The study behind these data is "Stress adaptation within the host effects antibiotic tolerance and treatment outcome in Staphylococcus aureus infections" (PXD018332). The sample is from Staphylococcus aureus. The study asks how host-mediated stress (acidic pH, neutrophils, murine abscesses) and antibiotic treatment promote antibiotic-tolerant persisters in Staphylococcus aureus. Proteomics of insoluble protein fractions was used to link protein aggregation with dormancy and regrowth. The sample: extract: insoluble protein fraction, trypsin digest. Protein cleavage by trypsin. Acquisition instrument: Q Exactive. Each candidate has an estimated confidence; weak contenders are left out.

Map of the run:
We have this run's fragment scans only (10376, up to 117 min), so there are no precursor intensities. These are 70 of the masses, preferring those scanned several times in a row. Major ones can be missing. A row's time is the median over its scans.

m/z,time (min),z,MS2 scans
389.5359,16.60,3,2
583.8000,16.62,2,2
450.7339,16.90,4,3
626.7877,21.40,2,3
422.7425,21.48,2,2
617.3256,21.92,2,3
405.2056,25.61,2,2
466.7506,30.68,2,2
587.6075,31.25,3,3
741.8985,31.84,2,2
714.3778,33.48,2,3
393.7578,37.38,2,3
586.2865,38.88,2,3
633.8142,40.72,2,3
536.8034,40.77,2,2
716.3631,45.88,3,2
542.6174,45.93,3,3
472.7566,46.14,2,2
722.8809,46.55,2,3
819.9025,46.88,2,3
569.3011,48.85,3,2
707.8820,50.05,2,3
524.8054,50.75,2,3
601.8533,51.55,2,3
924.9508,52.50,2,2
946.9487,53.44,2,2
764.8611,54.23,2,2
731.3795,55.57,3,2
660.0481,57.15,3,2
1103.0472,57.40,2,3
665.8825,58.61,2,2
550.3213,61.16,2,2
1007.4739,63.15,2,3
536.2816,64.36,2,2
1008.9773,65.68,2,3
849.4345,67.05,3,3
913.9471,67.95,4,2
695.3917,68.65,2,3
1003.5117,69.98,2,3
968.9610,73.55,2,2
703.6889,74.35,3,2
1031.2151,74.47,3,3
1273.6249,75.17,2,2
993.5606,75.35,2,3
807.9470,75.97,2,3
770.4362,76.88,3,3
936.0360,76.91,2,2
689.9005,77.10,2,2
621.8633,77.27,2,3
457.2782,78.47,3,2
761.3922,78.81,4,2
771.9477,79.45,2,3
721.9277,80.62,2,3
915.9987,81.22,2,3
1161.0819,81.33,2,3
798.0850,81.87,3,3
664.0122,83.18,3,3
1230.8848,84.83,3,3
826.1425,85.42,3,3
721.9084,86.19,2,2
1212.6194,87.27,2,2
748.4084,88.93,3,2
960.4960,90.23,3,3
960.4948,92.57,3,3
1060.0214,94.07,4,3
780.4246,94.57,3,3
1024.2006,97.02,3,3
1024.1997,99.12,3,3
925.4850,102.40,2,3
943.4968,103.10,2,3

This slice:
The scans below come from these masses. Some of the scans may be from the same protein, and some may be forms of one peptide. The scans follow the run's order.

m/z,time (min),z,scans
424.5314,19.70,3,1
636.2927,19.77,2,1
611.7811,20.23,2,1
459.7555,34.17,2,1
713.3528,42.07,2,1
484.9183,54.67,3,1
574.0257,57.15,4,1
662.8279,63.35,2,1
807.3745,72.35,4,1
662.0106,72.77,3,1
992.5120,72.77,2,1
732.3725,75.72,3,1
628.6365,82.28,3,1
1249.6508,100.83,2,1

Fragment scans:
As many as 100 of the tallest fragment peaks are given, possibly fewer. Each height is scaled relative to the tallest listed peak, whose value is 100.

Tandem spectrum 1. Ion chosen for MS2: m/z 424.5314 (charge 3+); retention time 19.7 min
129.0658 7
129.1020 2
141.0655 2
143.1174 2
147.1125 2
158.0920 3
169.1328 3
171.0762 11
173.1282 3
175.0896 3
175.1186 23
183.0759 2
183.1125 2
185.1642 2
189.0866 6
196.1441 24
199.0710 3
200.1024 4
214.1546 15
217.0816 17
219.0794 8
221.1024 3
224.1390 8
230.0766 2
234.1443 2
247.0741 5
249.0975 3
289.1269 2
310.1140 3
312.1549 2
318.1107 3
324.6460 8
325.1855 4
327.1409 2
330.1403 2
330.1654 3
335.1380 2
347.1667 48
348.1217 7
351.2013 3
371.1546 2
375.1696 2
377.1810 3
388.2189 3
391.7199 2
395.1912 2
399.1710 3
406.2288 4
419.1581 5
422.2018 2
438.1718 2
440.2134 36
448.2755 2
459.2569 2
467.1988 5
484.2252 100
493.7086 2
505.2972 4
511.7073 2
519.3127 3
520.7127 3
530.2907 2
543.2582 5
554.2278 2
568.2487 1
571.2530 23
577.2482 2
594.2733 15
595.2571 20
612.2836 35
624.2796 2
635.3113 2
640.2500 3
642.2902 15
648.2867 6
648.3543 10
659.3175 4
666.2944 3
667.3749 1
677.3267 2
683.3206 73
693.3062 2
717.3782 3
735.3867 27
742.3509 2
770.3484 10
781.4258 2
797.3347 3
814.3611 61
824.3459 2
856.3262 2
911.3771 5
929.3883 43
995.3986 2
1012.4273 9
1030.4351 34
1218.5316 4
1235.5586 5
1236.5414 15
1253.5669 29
Peaks accounted for:
  175.1186 y1 +R
  347.1667 y3 +GD
  484.2252 y4 +H
  612.2836 y5 +Q
  683.3206 y6 +A
  814.3611 y7 +M
  929.3883 y8 +D
  1030.4351 y9 +T
  158.0920 y1-NH3
  330.1403 y3-NH3
  467.1988 y4-NH3
  594.2733 y5-H2O
  595.2571 y5-NH3
  666.2944 y6-NH3
  797.3347 y7-NH3
  399.1710 y7-NH3++
  911.3771 y8-H2O
  1012.4273 y9-H2O
  224.1390 b2-H2O
  325.1855 b3-H2O
  440.2134 b4-H2O
  571.2530 b5-H2O
  642.2902 b6-H2O
  770.3484 b7-H2O
  214.1546 a2
  189.0866 internal TD-CO
  199.0710 internal TD-H2O
  200.1024 internal AQ
  217.0816 internal TD
  219.0794 internal DM-CO
  247.0741 internal DM
  310.1140 internal HGD
  312.1549 internal LTD-H2O
  318.1107 internal DMA
  330.1654 internal LTD
  348.1217 internal TDM
  419.1581 internal TDMA
  438.1718 internal QHGD
Proposed peptides:
  QLTDMAQHGDR	99%
From: Type II pantothenate kinase (coaW, Q99SC8)

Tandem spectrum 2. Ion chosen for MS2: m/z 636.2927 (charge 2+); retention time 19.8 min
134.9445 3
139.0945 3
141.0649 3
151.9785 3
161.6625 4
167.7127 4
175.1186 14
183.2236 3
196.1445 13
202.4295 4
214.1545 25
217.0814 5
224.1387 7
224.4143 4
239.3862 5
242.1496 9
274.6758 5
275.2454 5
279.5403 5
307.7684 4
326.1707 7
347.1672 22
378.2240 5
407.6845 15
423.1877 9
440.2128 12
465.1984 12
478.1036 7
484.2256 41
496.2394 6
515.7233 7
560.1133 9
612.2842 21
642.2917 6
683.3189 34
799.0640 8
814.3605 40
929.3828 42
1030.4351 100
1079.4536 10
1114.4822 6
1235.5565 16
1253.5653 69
The same neutral mass as scan 1, at another charge and at about the same time. The peaks in common include scan 1's y1, y3, y4, y5, y6, y7, y8 and y9.
Peaks accounted for:
  175.1186 y1 +R
  347.1672 y3 +GD
  484.2256 y4 +H
  612.2842 y5 +Q
  683.3189 y6 +A
  814.3605 y7 +M
  407.6845 y7++
  929.3828 y8 +D
  465.1984 y8++
  1030.4351 y9 +T
  515.7233 y9++
  242.1496 b2 +QL
  224.1387 b2-H2O
  326.1707 b3-NH3
  440.2128 b4-H2O
  642.2917 b6-H2O
  1079.4536 b10-H2O
  214.1545 a2
  217.0814 internal TD
Proposed peptides:
  QLTDMAQHGDR	99%
From: Type II pantothenate kinase (coaW, Q99SC8)

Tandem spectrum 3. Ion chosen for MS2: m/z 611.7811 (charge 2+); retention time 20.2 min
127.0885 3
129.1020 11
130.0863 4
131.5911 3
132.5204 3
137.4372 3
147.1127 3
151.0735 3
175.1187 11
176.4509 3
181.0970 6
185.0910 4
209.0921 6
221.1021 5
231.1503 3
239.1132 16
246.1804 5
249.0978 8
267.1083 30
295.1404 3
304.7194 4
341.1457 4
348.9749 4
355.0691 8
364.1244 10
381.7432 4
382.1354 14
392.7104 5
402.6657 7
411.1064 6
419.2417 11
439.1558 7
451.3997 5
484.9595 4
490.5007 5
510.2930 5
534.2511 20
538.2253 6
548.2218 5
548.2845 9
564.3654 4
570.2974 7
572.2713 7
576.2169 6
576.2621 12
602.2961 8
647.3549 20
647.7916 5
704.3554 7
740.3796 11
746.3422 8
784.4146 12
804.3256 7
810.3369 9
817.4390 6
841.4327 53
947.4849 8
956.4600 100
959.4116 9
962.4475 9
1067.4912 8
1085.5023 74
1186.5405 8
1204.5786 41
Peaks accounted for:
  175.1187 y1 +R
  419.2417 y3 +ML
  548.2845 y4 +E
  647.3549 y5 +V
  784.4146 y6 +H
  392.7104 y6++
  841.4327 y7 +G
  956.4600 y8 +D
  1085.5023 y9 +E
  267.1083 b2 +HE
  382.1354 b3 +D
  439.1558 b4 +G
  576.2169 b5 +H
  804.3256 b7 +VE
  402.6657 b7++
  1067.4912 y9-H2O
  534.2511 y9-H2O++
  249.0978 b2-H2O
  364.1244 b3-H2O
  239.1132 a2
  548.2218 a5
Proposed peptides:
  HEDGHVEMLR	99%
From: tRNA-specific 2-thiouridylase MnmA (mnmA, Q931Q6)

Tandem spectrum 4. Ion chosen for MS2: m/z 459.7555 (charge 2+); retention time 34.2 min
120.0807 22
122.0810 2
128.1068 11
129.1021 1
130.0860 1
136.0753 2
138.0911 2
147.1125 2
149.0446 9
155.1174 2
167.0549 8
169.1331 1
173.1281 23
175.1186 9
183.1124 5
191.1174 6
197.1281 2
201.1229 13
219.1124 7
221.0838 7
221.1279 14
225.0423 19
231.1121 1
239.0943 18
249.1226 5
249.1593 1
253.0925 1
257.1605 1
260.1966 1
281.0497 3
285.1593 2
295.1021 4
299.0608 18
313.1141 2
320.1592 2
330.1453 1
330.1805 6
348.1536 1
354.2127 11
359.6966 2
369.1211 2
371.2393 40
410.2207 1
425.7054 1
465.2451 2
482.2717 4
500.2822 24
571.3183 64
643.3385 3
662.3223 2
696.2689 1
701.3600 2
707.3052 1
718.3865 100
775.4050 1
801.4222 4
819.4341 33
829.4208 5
Peaks accounted for:
  175.1186 y1 +R
  371.2393 y3 +PV
  500.2822 y4 +E
  571.3183 y5 +A
  718.3865 y6 +F
  359.6966 y6++
  819.4341 y7 +T
  410.2207 y7++
  201.1229 b2 +VT
  257.1605 y2-NH3
  354.2127 y3-NH3
  482.2717 y4-H2O
  701.3600 y6-NH3
  801.4222 y7-H2O
  183.1124 b2-H2O
  330.1805 b3-H2O
  173.1281 a2
  169.1331 internal PV-CO
  191.1174 internal FA-CO
  197.1281 internal PV
  219.1124 internal FA
  221.1279 internal TF-CO
  231.1121 internal TF-H2O
  249.1226 internal TF
  320.1592 internal TFA
  330.1453 internal FAE-H2O
  348.1536 internal FAE
  120.0807 immonium F
Proposed peptides:
  VTFAEPVR	99%
From: tRNA-specific 2-thiouridylase MnmA (mnmA, Q931Q6)

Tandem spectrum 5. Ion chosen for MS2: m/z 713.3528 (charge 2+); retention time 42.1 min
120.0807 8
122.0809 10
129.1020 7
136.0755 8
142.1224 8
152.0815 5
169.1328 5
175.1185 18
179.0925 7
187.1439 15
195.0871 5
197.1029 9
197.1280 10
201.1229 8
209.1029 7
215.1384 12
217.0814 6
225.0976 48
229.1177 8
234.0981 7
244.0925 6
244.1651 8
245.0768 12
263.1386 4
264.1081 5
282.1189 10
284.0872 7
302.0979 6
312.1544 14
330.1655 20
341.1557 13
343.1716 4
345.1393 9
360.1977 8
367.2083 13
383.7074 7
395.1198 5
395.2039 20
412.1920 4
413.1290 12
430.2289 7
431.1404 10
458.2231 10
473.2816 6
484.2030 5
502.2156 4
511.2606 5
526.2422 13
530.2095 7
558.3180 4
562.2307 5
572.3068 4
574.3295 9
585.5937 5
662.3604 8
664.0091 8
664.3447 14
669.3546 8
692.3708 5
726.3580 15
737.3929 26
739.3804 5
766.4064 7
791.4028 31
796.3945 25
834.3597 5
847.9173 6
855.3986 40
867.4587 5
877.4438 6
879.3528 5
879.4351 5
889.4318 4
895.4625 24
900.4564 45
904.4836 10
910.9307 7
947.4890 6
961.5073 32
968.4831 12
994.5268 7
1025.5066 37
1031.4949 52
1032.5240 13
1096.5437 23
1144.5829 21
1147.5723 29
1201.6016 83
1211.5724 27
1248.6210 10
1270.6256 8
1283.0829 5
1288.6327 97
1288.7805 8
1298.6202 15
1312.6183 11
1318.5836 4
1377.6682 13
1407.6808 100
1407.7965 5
Peaks accounted for:
  175.1185 y1 +R
  360.1977 y3 +GQ
  473.2816 y4 +I
  574.3295 y5 +T
  737.3929 y6 +Y
  900.4564 y7 +Y
  1031.4949 y8 +M
  1144.5829 y9 +L
  1201.6016 y10 +G
  1288.6327 y11 +S
  225.0976 b2 +HS
  282.1189 b3 +G
  395.2039 b4 +L
  526.2422 b5 +M
  343.1716 y3-NH3
  1270.6256 y11-H2O
  264.1081 b3-H2O
  834.3597 b7-H2O
  197.1029 a2
  367.2083 a4
  136.0755 immonium Y
Proposed peptides:
  HSGLMYYTIGQR	99%
From: tRNA-specific 2-thiouridylase MnmA (mnmA, Q931Q6)

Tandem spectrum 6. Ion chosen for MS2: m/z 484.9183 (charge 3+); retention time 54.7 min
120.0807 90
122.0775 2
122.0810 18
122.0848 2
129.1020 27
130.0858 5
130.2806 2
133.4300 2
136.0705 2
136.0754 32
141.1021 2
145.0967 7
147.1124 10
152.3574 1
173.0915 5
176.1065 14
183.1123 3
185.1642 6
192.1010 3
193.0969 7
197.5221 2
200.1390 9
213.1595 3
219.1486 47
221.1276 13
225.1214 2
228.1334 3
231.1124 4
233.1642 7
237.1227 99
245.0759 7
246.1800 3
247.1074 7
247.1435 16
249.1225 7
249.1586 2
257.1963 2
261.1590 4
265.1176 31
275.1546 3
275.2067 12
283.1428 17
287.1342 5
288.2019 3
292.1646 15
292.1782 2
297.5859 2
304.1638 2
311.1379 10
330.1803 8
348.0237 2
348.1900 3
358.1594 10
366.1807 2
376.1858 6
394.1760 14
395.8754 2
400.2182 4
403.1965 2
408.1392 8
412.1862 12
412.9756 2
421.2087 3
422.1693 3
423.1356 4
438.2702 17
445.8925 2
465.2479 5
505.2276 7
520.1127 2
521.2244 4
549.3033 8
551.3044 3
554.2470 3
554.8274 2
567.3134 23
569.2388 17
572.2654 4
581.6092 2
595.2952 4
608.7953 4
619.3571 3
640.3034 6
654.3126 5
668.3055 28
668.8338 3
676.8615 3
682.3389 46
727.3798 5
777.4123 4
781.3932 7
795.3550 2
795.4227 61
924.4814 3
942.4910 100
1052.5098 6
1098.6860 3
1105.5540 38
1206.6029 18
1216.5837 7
Peaks accounted for:
  147.1124 y1 +K
  275.2067 y2 +K
  438.2702 y3 +Y
  567.3134 y4 +E
  682.3389 y5 +D
  795.4227 y6 +L
  942.4910 y7 +F
  1105.5540 y8 +Y
  1206.6029 y9 +T
  247.1435 b2 +VF
  348.1900 b3 +T
  129.1020 y1-H2O
  130.0858 y1-NH3
  257.1963 y2-H2O
  549.3033 y4-H2O
  275.1546 y4-H2O++
  777.4123 y6-H2O
  924.4814 y7-H2O
  595.2952 y9-NH3++
  330.1803 b3-H2O
  219.1486 a2
  221.1276 internal FT-CO
  231.1124 internal FT-H2O
  233.1642 internal FL-CO
  237.1227 internal TY-CO
  245.0759 internal DE
  247.1074 internal TY-H2O
  249.1225 internal FT
  261.1590 internal FL
  265.1176 internal TY
  283.1428 internal YF-CO
  292.1646 internal YK
  311.1379 internal YF
  358.1594 internal LDE
  376.1858 internal FLD
  394.1760 internal FTY-H2O
  403.1965 internal EYK-H2O
  408.1392 internal DEY
  412.1862 internal FTY
  421.2087 internal EYK
  505.2276 internal FLDE
  521.2244 internal LDEY
  120.0807 immonium F
  136.0754 immonium Y
Proposed peptides:
  VFTYFLDEYKK	99%
From: tRNA-specific 2-thiouridylase MnmA (mnmA, Q931Q6)

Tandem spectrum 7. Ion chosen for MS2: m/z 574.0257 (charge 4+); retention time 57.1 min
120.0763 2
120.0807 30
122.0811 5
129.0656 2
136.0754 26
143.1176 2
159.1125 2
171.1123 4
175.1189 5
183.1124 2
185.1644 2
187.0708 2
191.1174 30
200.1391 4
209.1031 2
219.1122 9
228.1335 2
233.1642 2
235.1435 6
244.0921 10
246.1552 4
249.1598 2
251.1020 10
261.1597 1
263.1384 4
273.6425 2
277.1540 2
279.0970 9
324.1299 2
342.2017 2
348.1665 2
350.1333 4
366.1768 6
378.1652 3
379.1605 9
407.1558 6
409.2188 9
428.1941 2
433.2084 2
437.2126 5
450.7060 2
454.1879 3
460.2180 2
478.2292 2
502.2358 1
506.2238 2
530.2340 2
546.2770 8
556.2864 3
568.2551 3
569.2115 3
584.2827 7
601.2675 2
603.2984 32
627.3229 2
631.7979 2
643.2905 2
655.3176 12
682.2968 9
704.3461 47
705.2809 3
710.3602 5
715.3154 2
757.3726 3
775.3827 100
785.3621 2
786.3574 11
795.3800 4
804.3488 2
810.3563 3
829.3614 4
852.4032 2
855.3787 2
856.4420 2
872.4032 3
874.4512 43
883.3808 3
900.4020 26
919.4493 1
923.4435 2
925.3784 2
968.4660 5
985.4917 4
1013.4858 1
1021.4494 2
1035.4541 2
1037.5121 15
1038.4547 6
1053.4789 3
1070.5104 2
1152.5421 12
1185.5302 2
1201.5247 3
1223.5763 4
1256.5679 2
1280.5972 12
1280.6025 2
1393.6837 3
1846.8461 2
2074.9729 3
Peaks accounted for:
  175.1189 y1 +R
  246.1552 y2 +A
  409.2188 y3 +Y
  546.2770 y4 +H
  273.6425 y4++
  603.2984 y5 +G
  704.3461 y6 +T
  775.3827 y7 +A
  874.4512 y8 +V
  1037.5121 y9 +Y
  1152.5421 y10 +D
  1223.5763 y11 +A
  1280.6025 y12 +G
  1393.6837 y13 +L
  1846.8461 y17
  2074.9729 y19 +LD
  219.1122 b2 +AF
  584.2827 b5 +LDH
  655.3176 b6 +A
  786.3574 b7 +M
  900.4020 b8 +N
  450.7060 b8++
  1013.4858 b9 +L
  1070.5104 b10 +G
  1256.5679 b12 +AD
  795.3800 b15++ +YVA
  757.3726 y7-H2O
  856.4420 y8-H2O
  568.2551 y10-NH3++
  631.7979 y12-H2O++
  883.3808 b8-NH3
  1053.4789 b10-NH3
  191.1174 a2
  556.2864 a5
  627.3229 a6
  872.4032 a8
  985.4917 a9
  129.0656 internal GA
  143.1176 internal LG-CO
  171.1123 internal LG
  187.0708 internal AD
  200.1391 internal NL-CO
  209.1031 internal HA
  228.1335 internal NL
  233.1642 internal FL-CO
  235.1435 internal YV-CO
  244.0921 internal GAD
  251.1020 internal DY-CO
  261.1597 internal FL
  263.1384 internal YV
  279.0970 internal DY
  324.1299 internal DHA
  350.1333 internal ADY
  366.1768 internal LDH
  378.1652 internal DYV
  407.1558 internal GADY
  437.2126 internal LDHA
  454.1879 internal HAMN
  120.0807 immonium F
  136.0754 immonium Y
Proposed peptides:
  AFLDHAMNLGADYVATGHYAR	99%
From: tRNA-specific 2-thiouridylase MnmA (mnmA, Q931Q6)

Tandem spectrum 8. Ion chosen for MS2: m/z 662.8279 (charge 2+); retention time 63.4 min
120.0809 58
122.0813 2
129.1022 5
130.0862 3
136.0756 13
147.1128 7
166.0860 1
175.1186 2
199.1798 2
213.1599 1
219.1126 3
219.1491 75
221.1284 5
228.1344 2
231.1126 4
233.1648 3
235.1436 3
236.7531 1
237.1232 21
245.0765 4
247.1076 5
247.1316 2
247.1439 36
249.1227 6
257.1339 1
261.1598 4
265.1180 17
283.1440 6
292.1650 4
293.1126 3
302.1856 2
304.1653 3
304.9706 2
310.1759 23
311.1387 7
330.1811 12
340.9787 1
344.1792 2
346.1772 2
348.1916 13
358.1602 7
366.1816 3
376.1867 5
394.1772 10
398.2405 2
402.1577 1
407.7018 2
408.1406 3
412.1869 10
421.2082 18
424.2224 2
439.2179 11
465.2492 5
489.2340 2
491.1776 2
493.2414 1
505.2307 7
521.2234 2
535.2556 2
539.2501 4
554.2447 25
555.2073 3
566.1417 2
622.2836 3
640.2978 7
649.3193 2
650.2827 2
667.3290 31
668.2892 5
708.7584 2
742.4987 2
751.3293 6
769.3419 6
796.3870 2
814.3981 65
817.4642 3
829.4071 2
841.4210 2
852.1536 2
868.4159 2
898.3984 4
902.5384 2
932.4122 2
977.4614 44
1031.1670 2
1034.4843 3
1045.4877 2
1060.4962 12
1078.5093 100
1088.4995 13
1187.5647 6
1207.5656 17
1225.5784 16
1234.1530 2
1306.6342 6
Against scan 6, the neutral mass is about 128.09 Da lighter. Recurring here: scan 6's b2, b3 and y1. Shifted by that mass: that scan's y3 to 310.1759 (y2 here), y4 to 439.2179 (y3 here), y5 to 554.2447 (y4 here), y6 to 667.3290 (y5 here), y7 to 814.3981 (y6 here).
Peaks accounted for:
  147.1128 y1 +K
  310.1759 y2 +Y
  439.2179 y3 +E
  554.2447 y4 +D
  667.3290 y5 +L
  814.3981 y6 +F
  407.7018 y6++
  977.4614 y7 +Y
  489.2340 y7++
  1078.5093 y8 +T
  1225.5784 y9 +F
  247.1439 b2 +VF
  348.1916 b3 +T
  129.1022 y1-H2O
  130.0862 y1-NH3
  292.1650 y2-H2O
  421.2082 y3-H2O
  649.3193 y5-H2O
  796.3870 y6-H2O
  1060.4962 y8-H2O
  1207.5656 y9-H2O
  330.1811 b3-H2O
  493.2414 b4-H2O
  868.4159 b7-H2O
  219.1491 a2
  221.1284 internal FT-CO
  231.1126 internal FT-H2O
  233.1648 internal FL-CO
  237.1232 internal TY-CO
  245.0765 internal DE
  247.1076 internal TY-H2O
  249.1227 internal FT
  261.1598 internal FL
  265.1180 internal TY
  283.1440 internal YF-CO
  293.1126 internal EY
  311.1387 internal YF
  358.1602 internal LDE
  376.1867 internal FLD
  394.1772 internal FTY-H2O
  408.1406 internal DEY
  412.1869 internal FTY
  424.2224 internal YFL
  505.2307 internal FLDE
  521.2234 internal LDEY
  539.2501 internal YFLD
  120.0809 immonium F
  136.0756 immonium Y
Proposed peptides:
  VFTYFLDEYK	99%
From: tRNA-specific 2-thiouridylase MnmA (mnmA, Q931Q6)

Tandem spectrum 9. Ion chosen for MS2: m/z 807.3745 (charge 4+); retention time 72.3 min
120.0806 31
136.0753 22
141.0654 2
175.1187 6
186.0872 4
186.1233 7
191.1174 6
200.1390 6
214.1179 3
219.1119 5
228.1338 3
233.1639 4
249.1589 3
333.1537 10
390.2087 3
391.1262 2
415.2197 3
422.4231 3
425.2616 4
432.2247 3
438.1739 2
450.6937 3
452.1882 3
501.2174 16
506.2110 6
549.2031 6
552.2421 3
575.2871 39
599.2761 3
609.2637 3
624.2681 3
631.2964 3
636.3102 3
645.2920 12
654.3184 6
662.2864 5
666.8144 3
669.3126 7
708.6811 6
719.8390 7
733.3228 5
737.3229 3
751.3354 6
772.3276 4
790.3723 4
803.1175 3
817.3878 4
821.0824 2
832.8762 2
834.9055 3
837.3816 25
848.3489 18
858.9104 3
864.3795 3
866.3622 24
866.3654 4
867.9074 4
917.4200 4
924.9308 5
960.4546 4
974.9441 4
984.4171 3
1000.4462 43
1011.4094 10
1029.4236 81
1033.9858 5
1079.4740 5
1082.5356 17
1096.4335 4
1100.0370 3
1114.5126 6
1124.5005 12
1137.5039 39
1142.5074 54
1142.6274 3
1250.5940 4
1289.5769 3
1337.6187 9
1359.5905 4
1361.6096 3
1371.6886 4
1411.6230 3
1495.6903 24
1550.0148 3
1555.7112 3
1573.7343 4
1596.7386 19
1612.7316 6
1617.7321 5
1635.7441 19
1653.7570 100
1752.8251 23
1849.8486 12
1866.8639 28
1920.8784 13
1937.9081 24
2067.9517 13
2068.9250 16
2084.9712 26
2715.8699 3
Peaks accounted for:
  175.1187 y1 +R
  390.2087 y3 +SQ
  575.2871 y5 +GQ
  837.3816 y7 +FD
  1000.4462 y8 +Y
  1137.5039 y9 +H
  1250.5940 y10 +L
  1337.6187 y11 +S
  669.3126 y11++
  719.8390 y12++ +T
  1495.6903 y13 +G
  1596.7386 y14 +T
  1653.7570 y15 +G
  1752.8251 y16 +V
  1866.8639 y17 +N
  1937.9081 y18 +A
  2084.9712 y19 +F
  452.1882 b4
  751.3354 b7 +DLA
  866.3654 b8 +D
  1029.4236 b9 +Y
  1142.5074 b10 +I
  1289.5769 b11 +F
  645.2920 b11++
  1573.7343 b14 +ANV
  1635.7441 y15-H2O
  867.9074 y16-H2O++
  1849.8486 y17-NH3
  924.9308 y17-H2O++
  1920.8784 y18-NH3
  960.4546 y18-H2O++
  2067.9517 y19-NH3
  1033.9858 y19-H2O++
  549.2031 b5-H2O
  662.2864 b6-H2O
  733.3228 b7-H2O
  848.3489 b8-H2O
  1011.4094 b9-H2O
  506.2110 b9-H2O++
  1124.5005 b10-H2O
  1555.7112 b14-H2O
  1612.7316 b15-H2O
  1114.5126 a10
  803.1175 prec-NH3++++
  186.0872 internal QG
  186.1233 internal NV-CO
  191.1174 internal FA-CO
  214.1179 internal NV
  219.1119 internal FA
  333.1537 internal FAN
  432.2247 internal FANV
  438.1739 internal QGHD
  120.0806 immonium F
  136.0753 immonium Y
Proposed peptides:
  EQGHDLADYIFANVGTGTSLHYFDGQSQR	99%
From: Type II pantothenate kinase (coaW, Q99SC8)

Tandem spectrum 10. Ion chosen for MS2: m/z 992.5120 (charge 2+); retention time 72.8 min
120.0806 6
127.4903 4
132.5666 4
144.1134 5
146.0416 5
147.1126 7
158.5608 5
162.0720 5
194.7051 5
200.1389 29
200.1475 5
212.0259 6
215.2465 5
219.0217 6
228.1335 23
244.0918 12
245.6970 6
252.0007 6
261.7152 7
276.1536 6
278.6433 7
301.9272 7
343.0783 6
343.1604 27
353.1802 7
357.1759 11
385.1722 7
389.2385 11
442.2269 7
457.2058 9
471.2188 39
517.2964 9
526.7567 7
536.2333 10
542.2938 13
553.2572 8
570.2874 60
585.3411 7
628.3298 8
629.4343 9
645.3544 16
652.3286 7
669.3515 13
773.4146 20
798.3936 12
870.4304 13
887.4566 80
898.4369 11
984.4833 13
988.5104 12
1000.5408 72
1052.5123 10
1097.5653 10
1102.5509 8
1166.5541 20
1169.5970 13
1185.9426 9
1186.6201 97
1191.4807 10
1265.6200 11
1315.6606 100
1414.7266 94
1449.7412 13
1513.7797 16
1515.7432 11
Peaks accounted for:
  147.1126 y1 +K
  276.1536 y2 +E
  389.2385 y3 +I
  517.2964 y4 +Q
  645.3544 y5 +Q
  773.4146 y6 +Q
  887.4566 y7 +N
  1000.5408 y8 +L
  1186.6201 y9 +W
  1315.6606 y10 +E
  1414.7266 y11 +V
  228.1335 b2 +NI
  343.1604 b3 +D
  471.2188 b4 +Q
  570.2874 b5 +V
  669.3515 b6 +V
  798.3936 b7 +E
  984.4833 b8 +W
  1097.5653 b9 +L
  628.3298 y5-NH3
  870.4304 y7-NH3
  1169.5970 y9-NH3
  553.2572 b5-NH3
  652.3286 b6-NH3
  200.1389 a2
  542.2938 a5
  244.0918 internal DQ
  357.1759 internal IDQ
  442.2269 internal DQVV
Proposed peptides:
  NIDQVVEWLNQQQIEK	99%
From: Type II pantothenate kinase (coaW, Q99SC8)

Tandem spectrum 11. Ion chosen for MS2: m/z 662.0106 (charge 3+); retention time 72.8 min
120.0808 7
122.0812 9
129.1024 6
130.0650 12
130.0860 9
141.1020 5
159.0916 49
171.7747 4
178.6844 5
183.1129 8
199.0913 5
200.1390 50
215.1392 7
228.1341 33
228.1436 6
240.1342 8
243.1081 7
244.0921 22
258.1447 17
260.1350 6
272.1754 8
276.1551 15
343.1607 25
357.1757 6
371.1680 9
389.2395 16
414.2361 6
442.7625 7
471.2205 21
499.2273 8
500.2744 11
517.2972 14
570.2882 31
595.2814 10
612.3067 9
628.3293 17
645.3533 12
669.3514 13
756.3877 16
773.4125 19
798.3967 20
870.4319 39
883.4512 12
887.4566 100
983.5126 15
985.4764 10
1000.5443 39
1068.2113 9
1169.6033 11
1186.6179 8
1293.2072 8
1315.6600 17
Same neutral mass as scan 10, at another charge and at about the same time. The peaks in common include that scan's y3, y4, y5, y6, y7, y8, y9 and y10.
Peaks accounted for:
  276.1551 y2 +EK
  389.2395 y3 +I
  517.2972 y4 +Q
  645.3533 y5 +Q
  773.4125 y6 +Q
  887.4566 y7 +N
  1000.5443 y8 +L
  1186.6179 y9 +W
  1315.6600 y10 +E
  228.1341 b2 +NI
  343.1607 b3 +D
  471.2205 b4 +Q
  570.2882 b5 +V
  669.3514 b6 +V
  798.3967 b7 +E
  129.1024 y1-H2O
  130.0860 y1-NH3
  258.1447 y2-H2O
  500.2744 y4-NH3
  628.3293 y5-NH3
  756.3877 y6-NH3
  870.4319 y7-NH3
  983.5126 y8-NH3
  1169.6033 y9-NH3
  200.1390 a2
  243.1081 internal NQ
  244.0921 internal DQ
  357.1757 internal IDQ
  371.1680 internal NQQ
  499.2273 internal NQQQ
  159.0916 immonium W
Proposed peptides:
  NIDQVVEWLNQQQIEK	99%
From: Type II pantothenate kinase (coaW, Q99SC8)

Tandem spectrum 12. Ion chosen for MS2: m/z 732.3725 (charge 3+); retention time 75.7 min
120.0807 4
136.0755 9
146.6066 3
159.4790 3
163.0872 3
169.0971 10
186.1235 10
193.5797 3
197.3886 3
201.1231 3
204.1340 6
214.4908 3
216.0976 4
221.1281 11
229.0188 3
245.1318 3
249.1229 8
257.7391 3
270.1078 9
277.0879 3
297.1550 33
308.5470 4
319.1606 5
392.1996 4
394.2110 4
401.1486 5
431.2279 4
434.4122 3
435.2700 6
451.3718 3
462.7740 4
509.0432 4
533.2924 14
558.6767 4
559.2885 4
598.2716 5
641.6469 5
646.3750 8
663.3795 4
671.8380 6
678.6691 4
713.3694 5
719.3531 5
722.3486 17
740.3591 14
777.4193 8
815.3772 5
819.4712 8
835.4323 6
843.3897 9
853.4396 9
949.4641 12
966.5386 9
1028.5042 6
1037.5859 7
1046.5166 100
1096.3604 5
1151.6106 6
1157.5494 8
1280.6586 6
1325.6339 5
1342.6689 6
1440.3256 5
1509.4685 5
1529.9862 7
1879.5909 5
Peaks accounted for:
  204.1340 y2 +GK
  319.1606 y3 +D
  533.2924 y5 +TL
  646.3750 y6 +I
  777.4193 y7 +M
  949.4641 y9 +GD
  1046.5166 y10 +P
  1342.6689 y13 +PAQ
  671.8380 y13++
  249.1229 b2 +TF
  740.3591 b6
  853.4396 b7 +L
  186.1235 y2-H2O
  1028.5042 y10-H2O
  1157.5494 y11-NH3
  1325.6339 y13-NH3
  431.2279 b4-H2O
  559.2885 b5-H2O
  722.3486 b6-H2O
  835.4323 b7-H2O
  221.1281 a2
  169.0971 internal PA
  201.1231 internal LS
  216.0976 internal SQ
  245.1318 internal MI
  270.1078 internal PGD
  297.1550 internal PAQ
  394.2110 internal PAQP
  401.1486 internal PGDM
  120.0807 immonium F
  136.0755 immonium Y
Proposed peptides:
  TFLSQYLPAQPGDMITLDGK	99%
From: tRNA-specific 2-thiouridylase MnmA (mnmA, Q931Q6)

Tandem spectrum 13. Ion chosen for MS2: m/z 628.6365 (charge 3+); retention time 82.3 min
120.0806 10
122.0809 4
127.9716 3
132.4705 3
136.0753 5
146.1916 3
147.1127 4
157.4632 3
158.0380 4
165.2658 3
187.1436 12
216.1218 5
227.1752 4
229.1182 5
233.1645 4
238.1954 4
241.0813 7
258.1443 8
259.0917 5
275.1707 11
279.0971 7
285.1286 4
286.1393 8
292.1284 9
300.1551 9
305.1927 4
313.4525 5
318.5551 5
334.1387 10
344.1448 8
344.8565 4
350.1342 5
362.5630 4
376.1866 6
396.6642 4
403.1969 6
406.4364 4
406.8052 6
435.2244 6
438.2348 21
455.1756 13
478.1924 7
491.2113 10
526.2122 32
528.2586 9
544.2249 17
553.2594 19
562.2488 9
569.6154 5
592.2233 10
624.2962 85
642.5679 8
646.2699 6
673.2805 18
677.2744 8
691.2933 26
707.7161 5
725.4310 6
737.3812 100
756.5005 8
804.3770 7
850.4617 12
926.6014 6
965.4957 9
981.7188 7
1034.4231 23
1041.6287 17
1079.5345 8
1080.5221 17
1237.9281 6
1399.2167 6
Peaks accounted for:
  147.1127 y1 +K
  275.1707 y2 +Q
  438.2348 y3 +Y
  553.2594 y4 +D
  624.2962 y5 +A
  737.3812 y6 +I
  850.4617 y7 +I
  965.4957 y8 +D
  1080.5221 y9 +D
  259.0917 b2 +EE
  544.2249 b5 +VDA
  691.2933 b6 +F
  804.3770 b7 +L
  1034.4231 b9 +DD
  258.1443 y2-NH3
  241.0813 b2-H2O
  455.1756 b4-H2O
  526.2122 b5-H2O
  673.2805 b6-H2O
  227.1752 internal II
  229.1182 internal EV
  279.0971 internal DY
  286.1393 internal VDA
  292.1284 internal YQ
  300.1551 internal IAD
  334.1387 internal DAF
  344.1448 internal EVD
  350.1342 internal ADY
  376.1866 internal FLD
  478.1924 internal ADYQ
  491.2113 internal FLDD
  120.0806 immonium F
  136.0753 immonium Y
Proposed peptides:
  EEVDAFLDDIIADYQK	99%
From: Cell cycle protein GpsB (gpsB, Q99U42)

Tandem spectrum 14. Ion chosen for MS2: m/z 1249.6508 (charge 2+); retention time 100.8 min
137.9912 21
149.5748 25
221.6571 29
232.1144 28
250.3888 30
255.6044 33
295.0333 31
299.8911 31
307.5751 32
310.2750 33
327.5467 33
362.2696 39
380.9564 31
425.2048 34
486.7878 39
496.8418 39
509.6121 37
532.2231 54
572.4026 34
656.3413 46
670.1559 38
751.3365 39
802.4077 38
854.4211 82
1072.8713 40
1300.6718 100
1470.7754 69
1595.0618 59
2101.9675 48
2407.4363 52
Peaks accounted for:
  425.2048 y3 +DYK
  854.4211 y7
  1300.6718 y11
  1470.7754 y13 +GL
Proposed peptides:
  VGGIGTGGGMIQGLGYLLSQITDYK	60%
From: Type II pantothenate kinase (coaW, Q99SC8), if the peptide is right

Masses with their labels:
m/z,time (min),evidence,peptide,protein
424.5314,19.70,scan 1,QLTDMAQHGDR,coaW
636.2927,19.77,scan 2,QLTDMAQHGDR,coaW
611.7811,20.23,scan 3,HEDGHVEMLR,mnmA
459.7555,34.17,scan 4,VTFAEPVR,mnmA
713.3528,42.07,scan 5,HSGLMYYTIGQR,mnmA
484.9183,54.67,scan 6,VFTYFLDEYKK,mnmA
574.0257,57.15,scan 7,AFLDHAMNLGADYVATGHYAR,mnmA
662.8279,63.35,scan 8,VFTYFLDEYK,mnmA
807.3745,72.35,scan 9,EQGHDLADYIFANVGTGTSLHYFDGQSQR,coaW
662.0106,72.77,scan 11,NIDQVVEWLNQQQIEK,coaW
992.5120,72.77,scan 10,NIDQVVEWLNQQQIEK,coaW
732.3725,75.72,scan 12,TFLSQYLPAQPGDMITLDGK,mnmA
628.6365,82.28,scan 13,EEVDAFLDDIIADYQK,gpsB
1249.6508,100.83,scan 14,VGGIGTGGGMIQGLGYLLSQITDYK (uncertain),"coaW, if the peptide is right"

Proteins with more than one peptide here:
- Scans 1, 2, 9, 10 and 11: 3 peptides of Type II pantothenate kinase (coaW, Q99SC8). These scans cover residues 31-46, 84-112 and 139-149 of its 267 residues. Scan 14 may belong here too.
- Scans 3, 4, 5, 6, 7, 8 and 12: 7 peptides of tRNA-specific 2-thiouridylase MnmA (mnmA, Q931Q6). These scans cover residues 82-92, 110-130, 134-143, 208-227, 232-243 and 329-336 of its 372 residues.